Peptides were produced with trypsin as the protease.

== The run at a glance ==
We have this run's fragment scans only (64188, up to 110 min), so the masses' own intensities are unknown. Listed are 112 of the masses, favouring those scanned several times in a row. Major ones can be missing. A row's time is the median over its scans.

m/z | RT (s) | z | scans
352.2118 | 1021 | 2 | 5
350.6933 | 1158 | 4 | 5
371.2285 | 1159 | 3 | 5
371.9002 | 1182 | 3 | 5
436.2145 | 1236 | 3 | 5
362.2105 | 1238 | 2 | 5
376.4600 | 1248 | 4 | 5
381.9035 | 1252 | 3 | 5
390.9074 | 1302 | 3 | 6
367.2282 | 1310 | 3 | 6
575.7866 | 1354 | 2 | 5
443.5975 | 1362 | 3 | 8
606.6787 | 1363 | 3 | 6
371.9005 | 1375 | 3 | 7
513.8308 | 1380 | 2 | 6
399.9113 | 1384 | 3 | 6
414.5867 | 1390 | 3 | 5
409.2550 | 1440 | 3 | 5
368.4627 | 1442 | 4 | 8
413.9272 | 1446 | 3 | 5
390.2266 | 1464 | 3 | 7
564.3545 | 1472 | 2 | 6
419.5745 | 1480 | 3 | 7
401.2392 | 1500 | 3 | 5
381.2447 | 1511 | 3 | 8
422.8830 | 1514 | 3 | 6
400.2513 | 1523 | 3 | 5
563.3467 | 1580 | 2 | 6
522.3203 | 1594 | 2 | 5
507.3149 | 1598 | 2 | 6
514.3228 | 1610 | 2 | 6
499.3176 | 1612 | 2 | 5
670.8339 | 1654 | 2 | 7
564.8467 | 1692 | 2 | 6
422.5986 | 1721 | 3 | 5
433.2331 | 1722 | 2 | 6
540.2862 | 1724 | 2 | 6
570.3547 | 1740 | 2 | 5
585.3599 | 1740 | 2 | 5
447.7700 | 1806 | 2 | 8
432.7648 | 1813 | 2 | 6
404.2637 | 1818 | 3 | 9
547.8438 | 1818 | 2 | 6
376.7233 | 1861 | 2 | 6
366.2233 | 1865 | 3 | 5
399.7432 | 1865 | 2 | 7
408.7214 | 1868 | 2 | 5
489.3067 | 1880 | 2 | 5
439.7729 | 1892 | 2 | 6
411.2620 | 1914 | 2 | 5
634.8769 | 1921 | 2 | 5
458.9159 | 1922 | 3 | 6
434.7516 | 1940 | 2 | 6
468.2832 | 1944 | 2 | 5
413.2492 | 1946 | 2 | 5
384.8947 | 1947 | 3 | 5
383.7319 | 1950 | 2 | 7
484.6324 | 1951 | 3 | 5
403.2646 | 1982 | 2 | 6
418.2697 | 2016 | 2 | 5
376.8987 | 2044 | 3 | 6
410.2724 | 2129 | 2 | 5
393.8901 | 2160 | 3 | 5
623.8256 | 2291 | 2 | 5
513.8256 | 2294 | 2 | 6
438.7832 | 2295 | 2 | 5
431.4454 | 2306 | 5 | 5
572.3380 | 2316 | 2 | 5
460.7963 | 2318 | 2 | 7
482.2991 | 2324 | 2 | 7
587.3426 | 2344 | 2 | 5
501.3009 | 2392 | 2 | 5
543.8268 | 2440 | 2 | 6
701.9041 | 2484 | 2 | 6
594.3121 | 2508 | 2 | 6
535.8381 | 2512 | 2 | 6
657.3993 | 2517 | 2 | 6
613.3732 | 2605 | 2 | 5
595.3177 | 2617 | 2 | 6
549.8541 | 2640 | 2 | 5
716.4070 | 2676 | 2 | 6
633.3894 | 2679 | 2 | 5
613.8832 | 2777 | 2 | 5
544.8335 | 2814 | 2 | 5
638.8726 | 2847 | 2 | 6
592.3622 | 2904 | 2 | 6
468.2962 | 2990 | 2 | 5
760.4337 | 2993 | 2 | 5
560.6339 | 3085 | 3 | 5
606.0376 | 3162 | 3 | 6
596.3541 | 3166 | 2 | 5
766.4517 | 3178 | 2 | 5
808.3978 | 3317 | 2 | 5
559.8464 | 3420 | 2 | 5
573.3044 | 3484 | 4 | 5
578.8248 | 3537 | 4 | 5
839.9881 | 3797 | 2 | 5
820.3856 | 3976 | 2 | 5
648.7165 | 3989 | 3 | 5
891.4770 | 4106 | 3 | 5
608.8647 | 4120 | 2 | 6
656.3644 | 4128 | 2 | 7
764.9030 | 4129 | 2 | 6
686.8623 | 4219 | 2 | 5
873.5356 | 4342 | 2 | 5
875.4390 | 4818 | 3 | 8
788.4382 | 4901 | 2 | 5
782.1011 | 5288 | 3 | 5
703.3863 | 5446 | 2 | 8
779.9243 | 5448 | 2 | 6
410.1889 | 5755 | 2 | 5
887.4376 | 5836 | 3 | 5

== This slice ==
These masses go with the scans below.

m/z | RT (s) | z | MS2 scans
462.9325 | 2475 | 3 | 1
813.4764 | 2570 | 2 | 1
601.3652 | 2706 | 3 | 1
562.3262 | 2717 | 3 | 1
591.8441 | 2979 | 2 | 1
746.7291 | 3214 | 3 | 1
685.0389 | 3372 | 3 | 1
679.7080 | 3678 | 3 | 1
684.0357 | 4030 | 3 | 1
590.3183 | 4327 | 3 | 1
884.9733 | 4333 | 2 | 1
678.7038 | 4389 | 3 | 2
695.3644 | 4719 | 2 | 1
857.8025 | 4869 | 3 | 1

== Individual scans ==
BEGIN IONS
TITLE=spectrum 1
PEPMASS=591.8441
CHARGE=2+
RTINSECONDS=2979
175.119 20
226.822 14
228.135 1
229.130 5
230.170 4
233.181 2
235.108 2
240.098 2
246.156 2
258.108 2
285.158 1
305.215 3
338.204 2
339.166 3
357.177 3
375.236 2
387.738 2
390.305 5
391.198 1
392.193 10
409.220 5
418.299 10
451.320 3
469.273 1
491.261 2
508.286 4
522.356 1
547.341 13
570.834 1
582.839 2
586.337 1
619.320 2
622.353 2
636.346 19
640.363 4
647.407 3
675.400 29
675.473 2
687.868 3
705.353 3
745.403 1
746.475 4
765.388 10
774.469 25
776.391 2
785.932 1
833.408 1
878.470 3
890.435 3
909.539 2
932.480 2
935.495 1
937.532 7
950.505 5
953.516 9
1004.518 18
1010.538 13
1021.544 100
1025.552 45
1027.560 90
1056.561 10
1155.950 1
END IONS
Likeliest peptide: (+304.21)-IEQVYAR
How sure: 99%
Close rivals: none in contention
Interpreted peaks:
y1: 175.12
y2: 246.16
y3: 409.22
y4: 508.29
y5: 636.35
y6: 765.39
b1: 418.30
b2: 547.34
b3: 675.40
b4: 774.47
b5: 937.53
y2-NH3: 229.13
y3-NH3: 392.19
y4-NH3: 491.26
y5-NH3: 619.32
a1: 390.31
a3: 647.41
a4: 746.48
a5: 909.54
precursor-H2O 2+: 582.84
internal EQV-H2O: 339.17
internal EQV: 357.18
internal QVY: 391.20
tag ion: 305.22

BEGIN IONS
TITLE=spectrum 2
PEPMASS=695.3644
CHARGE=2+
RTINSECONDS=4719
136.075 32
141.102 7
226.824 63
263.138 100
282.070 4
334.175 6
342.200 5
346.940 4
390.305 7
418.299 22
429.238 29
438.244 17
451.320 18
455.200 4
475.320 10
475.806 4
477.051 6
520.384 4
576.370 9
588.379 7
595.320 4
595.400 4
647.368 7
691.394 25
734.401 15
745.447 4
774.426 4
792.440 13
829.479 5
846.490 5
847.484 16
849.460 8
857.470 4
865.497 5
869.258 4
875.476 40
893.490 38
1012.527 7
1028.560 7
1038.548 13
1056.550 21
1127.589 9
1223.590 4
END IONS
Likeliest peptide: (+304.21)-IGTDTTYAPF
How sure: 99%
Close rivals: none in contention
Interpreted peaks:
y2: 263.14
y3: 334.18
b1: 418.30
b2: 475.32
b3: 576.37
b4: 691.39
b5: 792.44
b6: 893.49
b7: 1056.55
b8: 1127.59
b5-H2O: 774.43
b6-H2O: 875.48
b7-H2O: 1038.55
a1: 390.31
a6: 865.50
a7: 1028.56
immonium Y: 136.08

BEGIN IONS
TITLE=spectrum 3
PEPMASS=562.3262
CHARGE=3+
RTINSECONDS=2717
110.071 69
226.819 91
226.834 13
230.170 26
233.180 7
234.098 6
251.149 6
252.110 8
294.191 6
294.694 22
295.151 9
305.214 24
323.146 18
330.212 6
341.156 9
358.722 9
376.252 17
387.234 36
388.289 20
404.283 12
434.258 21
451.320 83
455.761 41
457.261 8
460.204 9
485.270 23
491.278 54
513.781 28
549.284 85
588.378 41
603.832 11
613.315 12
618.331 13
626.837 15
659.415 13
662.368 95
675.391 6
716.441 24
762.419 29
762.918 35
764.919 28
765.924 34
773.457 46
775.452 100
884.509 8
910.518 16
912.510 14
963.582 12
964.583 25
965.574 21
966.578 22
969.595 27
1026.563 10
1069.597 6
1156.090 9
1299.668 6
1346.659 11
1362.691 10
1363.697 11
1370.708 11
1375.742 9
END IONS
Likeliest peptide: (+304.21)-EDLLHGGAHK(+304.21)
How sure: 99%
Close rivals: none in contention
Interpreted peaks:
y1: 451.32
y2: 588.38
y2 2+: 294.69
y3: 659.42
y3 2+: 330.21
y4: 716.44
y4 2+: 358.72
y5: 773.46
y5 2+: 387.23
y6: 910.52
y6 2+: 455.76
b1: 434.26
b2: 549.28
b3: 662.37
b4: 775.45
b5: 912.51
b6 2+: 485.27
b7: 1026.56
b7 2+: 513.78
internal LH: 251.15
internal HGG: 252.11
internal HGGA: 323.15
immonium H: 110.07
tag ion: 305.21

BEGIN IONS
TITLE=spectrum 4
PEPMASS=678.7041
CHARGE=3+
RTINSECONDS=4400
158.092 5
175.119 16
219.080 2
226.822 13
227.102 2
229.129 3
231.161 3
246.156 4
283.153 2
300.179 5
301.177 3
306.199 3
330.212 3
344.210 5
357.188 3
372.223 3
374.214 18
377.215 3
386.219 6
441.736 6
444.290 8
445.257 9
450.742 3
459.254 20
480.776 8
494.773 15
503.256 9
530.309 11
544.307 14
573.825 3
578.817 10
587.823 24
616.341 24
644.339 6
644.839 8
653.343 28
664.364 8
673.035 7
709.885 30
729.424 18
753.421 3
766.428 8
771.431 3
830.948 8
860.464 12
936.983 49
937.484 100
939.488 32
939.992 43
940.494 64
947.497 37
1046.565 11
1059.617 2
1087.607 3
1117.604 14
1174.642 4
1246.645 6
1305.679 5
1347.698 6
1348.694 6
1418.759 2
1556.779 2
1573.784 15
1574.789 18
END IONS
Likeliest peptide: (+304.21)-RPETEAVSMLLEQAR
How sure: 99%
Close rivals: none in contention
Interpreted peaks:
y1: 175.12
y2: 246.16
y3: 374.21
y4: 503.26
y5: 616.34
y6: 729.42
y7: 860.46
y8: 947.50
y9: 1046.57
y10: 1117.60
y11: 1246.65
y12: 1347.70
y14: 1573.78
b1 2+: 231.16
b3 2+: 344.21
b5 2+: 459.25
b6 2+: 494.77
b7: 1087.61
b7 2+: 544.31
b8: 1174.64
b8 2+: 587.82
b9: 1305.68
b9 2+: 653.34
b10: 1418.76
b10 2+: 709.89
b11 2+: 766.43
b12 2+: 830.95
y1-NH3: 158.09
y2-NH3: 229.13
y3-NH3: 357.19
b4-NH3: 771.43
b4-NH3 2+: 386.22
b5-NH3 2+: 450.74
b8-H2O 2+: 578.82
b9-H2O 2+: 644.34
a7: 1059.62
internal SM: 219.08
internal PE: 227.10
b9-H2O 2+ M+1: 644.84
y12 M+1: 1348.69
y14 M+1: 1574.79

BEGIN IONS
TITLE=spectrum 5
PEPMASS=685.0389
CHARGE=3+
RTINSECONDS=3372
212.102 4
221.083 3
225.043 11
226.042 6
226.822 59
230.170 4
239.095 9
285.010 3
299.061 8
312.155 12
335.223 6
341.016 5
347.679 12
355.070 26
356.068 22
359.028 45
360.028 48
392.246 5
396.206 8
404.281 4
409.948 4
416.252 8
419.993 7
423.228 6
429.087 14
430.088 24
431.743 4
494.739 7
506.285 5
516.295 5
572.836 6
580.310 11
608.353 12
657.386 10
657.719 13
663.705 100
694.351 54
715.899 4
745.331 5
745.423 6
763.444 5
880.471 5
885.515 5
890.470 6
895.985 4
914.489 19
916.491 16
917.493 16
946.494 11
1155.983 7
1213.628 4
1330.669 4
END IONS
Likeliest peptide: (+304.21)-VVRGDAELAQSISM(+15.99)TR
How sure: 90%
Close rivals: none in contention
Interpreted peaks:
y3 2+: 212.10
b1: 404.28
b5 2+: 416.25
b7 2+: 516.30
b8 2+: 572.84
b9 2+: 608.35
b11 2+: 715.90
b6-NH3: 885.52
b12-H2O 2+: 763.44
b14-H2O 2+: 880.47
precursor-CH4SO 3+: 663.71

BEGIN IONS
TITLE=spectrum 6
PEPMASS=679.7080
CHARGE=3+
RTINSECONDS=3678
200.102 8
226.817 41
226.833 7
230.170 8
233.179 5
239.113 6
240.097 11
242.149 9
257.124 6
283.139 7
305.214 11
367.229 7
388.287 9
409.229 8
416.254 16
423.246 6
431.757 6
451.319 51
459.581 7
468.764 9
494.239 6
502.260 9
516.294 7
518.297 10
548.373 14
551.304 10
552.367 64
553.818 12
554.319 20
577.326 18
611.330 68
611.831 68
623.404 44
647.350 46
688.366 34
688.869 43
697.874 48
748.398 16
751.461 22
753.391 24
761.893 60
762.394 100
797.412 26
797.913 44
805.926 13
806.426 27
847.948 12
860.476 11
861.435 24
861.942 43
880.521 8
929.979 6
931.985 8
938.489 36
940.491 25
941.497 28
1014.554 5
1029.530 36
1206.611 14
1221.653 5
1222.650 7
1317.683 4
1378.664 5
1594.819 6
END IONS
Likeliest peptide: (+304.21)-VVRGDAELAQSISMTR
How sure: 90%
Close rivals: none in contention
Interpreted peaks:
y4: 494.24
y11: 1206.61
y13: 1378.66
b5 2+: 416.25
b7 2+: 516.29
b7-NH3: 1014.55
tag ion: 305.21

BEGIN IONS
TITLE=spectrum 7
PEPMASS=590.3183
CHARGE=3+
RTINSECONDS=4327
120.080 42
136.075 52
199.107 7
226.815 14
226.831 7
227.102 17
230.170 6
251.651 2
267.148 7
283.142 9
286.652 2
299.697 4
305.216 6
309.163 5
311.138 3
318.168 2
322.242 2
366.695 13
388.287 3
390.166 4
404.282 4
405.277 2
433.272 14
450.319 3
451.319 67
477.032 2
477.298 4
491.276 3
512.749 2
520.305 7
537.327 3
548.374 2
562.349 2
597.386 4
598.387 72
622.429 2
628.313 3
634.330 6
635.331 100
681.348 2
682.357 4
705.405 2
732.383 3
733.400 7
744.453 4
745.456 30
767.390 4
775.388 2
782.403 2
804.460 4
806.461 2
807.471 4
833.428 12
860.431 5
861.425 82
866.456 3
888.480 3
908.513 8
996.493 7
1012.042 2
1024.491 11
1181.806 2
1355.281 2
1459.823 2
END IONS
Likeliest peptide: (+304.21)-QSDPEYFFK(+304.21)
How sure: 99%
Close rivals: none in contention
Interpreted peaks:
y1: 451.32
y2: 598.39
y2 2+: 299.70
y3: 745.46
y4: 908.51
b1: 433.27
b2: 520.31
b3: 635.33
b4: 732.38
b5: 861.43
b6: 1024.49
a1: 405.28
a5: 833.43
a6: 996.49
internal PE-CO: 199.11
internal PE: 227.10
internal YF-CO: 283.14
internal YF: 311.14
internal PEY: 390.17
immonium F: 120.08
immonium Y: 136.08
tag ion: 305.22

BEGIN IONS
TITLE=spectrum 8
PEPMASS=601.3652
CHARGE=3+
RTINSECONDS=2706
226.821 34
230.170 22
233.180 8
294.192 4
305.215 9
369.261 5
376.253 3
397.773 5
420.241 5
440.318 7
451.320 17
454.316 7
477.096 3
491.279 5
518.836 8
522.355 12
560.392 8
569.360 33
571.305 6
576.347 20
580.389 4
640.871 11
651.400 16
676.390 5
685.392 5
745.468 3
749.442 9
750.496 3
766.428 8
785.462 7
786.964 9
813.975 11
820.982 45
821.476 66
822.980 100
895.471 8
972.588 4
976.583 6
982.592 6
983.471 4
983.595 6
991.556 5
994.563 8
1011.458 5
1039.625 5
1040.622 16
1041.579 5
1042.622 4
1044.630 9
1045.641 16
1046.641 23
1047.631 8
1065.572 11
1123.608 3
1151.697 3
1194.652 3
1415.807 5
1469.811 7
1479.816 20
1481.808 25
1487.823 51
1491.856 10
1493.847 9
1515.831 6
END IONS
Likeliest peptide: (+304.21)-K(+304.21)GIEDEAK(+304.21)
How sure: 99%
Close rivals: none in contention
Interpreted peaks:
y1: 451.32
y2: 522.36
y3: 651.40
y4: 766.43
y5: 895.47
y7: 1065.57
b1 2+: 369.26
b2 2+: 397.77
b3 2+: 454.32
b4 2+: 518.84
b5: 1151.70
b5 2+: 576.35
b6 2+: 640.87
b7 2+: 676.39
tag ion: 305.22

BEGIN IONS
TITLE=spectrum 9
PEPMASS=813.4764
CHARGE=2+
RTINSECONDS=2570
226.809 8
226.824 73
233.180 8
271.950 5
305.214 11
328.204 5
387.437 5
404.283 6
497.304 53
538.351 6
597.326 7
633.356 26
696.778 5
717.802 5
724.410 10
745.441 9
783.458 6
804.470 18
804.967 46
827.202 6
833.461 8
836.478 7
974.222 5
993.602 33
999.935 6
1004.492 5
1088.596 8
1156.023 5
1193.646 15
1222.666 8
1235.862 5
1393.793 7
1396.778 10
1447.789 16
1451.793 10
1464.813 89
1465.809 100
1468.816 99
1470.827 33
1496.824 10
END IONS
Likeliest peptide: (+304.21)-VNDLRGESK(+304.21)
How sure: 85%
Close rivals: none in contention
Interpreted peaks:
y2: 538.35
y4: 724.41
y6: 993.60
y6 2+: 497.30
y8: 1222.67
b1: 404.28
b3: 633.36
b7: 1088.60
precursor-H2O 2+: 804.47
precursor-NH3 2+: 804.97
tag ion: 305.21

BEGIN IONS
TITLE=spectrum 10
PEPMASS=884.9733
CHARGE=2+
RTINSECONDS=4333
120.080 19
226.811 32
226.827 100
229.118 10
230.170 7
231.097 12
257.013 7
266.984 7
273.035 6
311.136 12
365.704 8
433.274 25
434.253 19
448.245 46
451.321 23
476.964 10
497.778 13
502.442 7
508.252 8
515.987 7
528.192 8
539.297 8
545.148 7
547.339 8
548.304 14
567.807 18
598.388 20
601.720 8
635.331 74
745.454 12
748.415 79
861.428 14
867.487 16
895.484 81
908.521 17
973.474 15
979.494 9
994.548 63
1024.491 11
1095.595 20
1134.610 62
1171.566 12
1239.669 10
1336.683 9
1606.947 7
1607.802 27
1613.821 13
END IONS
The same neutral mass as scan 7, at another charge and at about the same time. Recurring here: that scan's b1, b3, b5, b6, y1, y2, y3 and y4.
Likeliest peptide: (+304.21)-QSDPEYFFK(+304.21)
How sure: 99%
Close rivals: none in contention
Interpreted peaks:
y1: 451.32
y2: 598.39
y3: 745.45
y4: 908.52
y6: 1134.61
y6 2+: 567.81
y8: 1336.68
b1: 433.27
b3: 635.33
b5: 861.43
b6: 1024.49
b7: 1171.57
immonium F: 120.08

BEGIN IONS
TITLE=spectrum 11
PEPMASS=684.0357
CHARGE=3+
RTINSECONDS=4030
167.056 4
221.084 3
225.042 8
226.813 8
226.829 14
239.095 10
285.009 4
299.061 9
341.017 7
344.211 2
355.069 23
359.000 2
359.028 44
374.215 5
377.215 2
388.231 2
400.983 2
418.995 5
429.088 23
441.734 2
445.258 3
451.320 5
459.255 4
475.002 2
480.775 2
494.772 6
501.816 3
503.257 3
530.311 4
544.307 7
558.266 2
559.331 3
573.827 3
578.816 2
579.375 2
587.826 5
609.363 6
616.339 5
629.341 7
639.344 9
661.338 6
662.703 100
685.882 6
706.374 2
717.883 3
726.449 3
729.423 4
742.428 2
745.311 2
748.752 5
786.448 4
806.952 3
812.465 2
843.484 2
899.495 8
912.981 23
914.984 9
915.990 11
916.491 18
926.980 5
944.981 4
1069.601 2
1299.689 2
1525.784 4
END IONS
Compared with scan 4, the neutral mass is about 15.99 Da heavier. The peaks in common include that scan's b5 2+, b6 2+, b7 2+, b8 2+, y3, y4, y5 and y6. Moved by the same mass, divided by the ion's charge: scan 4's b9 2+ to 661.34, b10 2+ to 717.88.
Likeliest peptide: (+304.21)-RPETEAVSM(+15.99)LLEQAR
How sure: 90%
Close rivals: none in contention
Interpreted peaks:
y3: 374.22
y4: 503.26
y5: 616.34
y6: 729.42
b3 2+: 344.21
b5 2+: 459.26
b6 2+: 494.77
b7 2+: 544.31
b8 2+: 587.83
b9 2+: 661.34
b10 2+: 717.88
y7-CH4SO: 812.47
y12-CH4SO: 1299.69
y14-CH4SO: 1525.78
b5-H2O: 899.50
b7-H2O: 1069.60
b8-H2O 2+: 578.82
precursor-CH4SO 3+: 662.70

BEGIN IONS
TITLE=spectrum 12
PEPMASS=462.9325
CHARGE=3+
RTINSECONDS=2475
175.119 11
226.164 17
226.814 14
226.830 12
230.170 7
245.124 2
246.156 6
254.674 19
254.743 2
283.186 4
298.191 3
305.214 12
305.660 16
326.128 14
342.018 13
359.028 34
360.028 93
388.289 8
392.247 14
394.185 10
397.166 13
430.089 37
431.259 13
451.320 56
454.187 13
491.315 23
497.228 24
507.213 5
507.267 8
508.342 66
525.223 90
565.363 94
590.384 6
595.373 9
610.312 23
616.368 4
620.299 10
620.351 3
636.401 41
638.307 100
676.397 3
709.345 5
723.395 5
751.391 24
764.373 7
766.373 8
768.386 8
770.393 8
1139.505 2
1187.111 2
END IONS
Likeliest peptide: MGHAGAIIAGGK(+304.21)
How sure: 99%
Close rivals: none in contention
Interpreted peaks:
y1: 451.32
y1 2+: 226.16
y2: 508.34
y2 2+: 254.67
y3: 565.36
y3 2+: 283.19
y4: 636.40
b3: 326.13
b4: 397.17
b5: 454.19
b6: 525.22
b7: 638.31
b8: 751.39
y2-NH3: 491.32
b6-H2O: 507.21
b7-H2O: 620.30
a6: 497.23
a7: 610.31
a8: 723.40
tag ion: 305.21

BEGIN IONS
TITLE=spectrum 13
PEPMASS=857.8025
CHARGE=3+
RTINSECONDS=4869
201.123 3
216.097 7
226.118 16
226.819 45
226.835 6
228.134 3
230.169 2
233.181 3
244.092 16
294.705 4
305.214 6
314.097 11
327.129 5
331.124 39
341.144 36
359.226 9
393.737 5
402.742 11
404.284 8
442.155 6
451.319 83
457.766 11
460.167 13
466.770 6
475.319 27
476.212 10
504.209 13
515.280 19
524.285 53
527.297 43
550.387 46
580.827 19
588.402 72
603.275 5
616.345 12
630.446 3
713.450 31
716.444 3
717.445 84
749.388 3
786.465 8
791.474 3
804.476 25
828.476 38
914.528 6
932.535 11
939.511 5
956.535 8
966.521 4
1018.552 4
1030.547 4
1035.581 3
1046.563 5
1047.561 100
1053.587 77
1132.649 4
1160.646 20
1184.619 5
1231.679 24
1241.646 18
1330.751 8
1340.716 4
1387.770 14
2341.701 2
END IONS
Likeliest peptide: (+304.21)-GLIESQDIAVGMPQDYVK(+304.21)
How sure: 99%
Close rivals: none in contention
Interpreted peaks:
y1: 451.32
y2: 550.39
y3: 713.45
y4: 828.48
y5: 956.54
y6: 1053.59
y6 2+: 527.30
y7: 1184.62
y8: 1241.65
y9: 1340.72
b2: 475.32
b3: 588.40
b4: 717.45
b5: 804.48
b6: 932.54
b7: 1047.56
b8: 1160.65
b9: 1231.68
b10: 1330.75
b11: 1387.77
y5-NH3: 939.51
y6-H2O: 1035.58
b5-H2O: 786.47
b6-H2O: 914.53
a8: 1132.65
internal SQ: 216.10
internal PQ: 226.12
internal AVG: 228.13
internal QD: 244.09
internal SQD: 331.12
internal PQD: 341.14
internal ESQD: 460.17
internal PQDY: 504.21
internal PQDYV: 603.28
tag ion: 305.21

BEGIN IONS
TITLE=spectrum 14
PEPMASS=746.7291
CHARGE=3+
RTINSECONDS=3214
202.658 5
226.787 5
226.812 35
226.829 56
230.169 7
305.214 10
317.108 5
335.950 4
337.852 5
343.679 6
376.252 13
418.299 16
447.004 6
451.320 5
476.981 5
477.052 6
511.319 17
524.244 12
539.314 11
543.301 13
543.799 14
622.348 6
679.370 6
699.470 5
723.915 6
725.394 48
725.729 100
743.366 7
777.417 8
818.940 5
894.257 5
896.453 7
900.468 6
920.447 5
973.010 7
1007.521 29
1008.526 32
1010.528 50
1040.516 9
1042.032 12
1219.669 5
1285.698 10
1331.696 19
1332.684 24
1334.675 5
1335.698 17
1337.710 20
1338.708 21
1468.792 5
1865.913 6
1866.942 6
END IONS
Likeliest peptide: (+304.21)-AYM(+15.99)GPVVDK(+304.21)EAYDR
How sure: 90%
Close rivals: none in contention
Interpreted peaks:
y4: 524.24
y6 2+: 543.30
b1: 376.25
b2: 539.31
b4: 743.37
b3-CH4SO: 622.35
b4-CH4SO: 679.37
a2: 511.32
precursor-CH4SO 3+: 725.39
tag ion: 305.21
y6 2+ M+1: 543.80
precursor-CH4SO 3+ M+1: 725.73

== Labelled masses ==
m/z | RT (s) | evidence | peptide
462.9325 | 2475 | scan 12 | MGHAGAIIAGGK(+304.21)
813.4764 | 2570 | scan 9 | (+304.21)-VNDLRGESK(+304.21)
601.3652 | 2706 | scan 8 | (+304.21)-K(+304.21)GIEDEAK(+304.21)
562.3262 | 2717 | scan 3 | (+304.21)-EDLLHGGAHK(+304.21)
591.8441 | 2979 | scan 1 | (+304.21)-IEQVYAR
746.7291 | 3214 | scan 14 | (+304.21)-AYM(+15.99)GPVVDK(+304.21)EAYDR
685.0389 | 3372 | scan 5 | (+304.21)-VVRGDAELAQSISM(+15.99)TR
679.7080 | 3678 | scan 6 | (+304.21)-VVRGDAELAQSISMTR
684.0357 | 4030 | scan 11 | (+304.21)-RPETEAVSM(+15.99)LLEQAR
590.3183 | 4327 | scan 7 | (+304.21)-QSDPEYFFK(+304.21)
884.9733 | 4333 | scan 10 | (+304.21)-QSDPEYFFK(+304.21)
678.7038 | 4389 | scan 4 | (+304.21)-RPETEAVSMLLEQAR
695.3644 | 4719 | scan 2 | (+304.21)-IGTDTTYAPF
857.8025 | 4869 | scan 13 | (+304.21)-GLIESQDIAVGMPQDYVK(+304.21)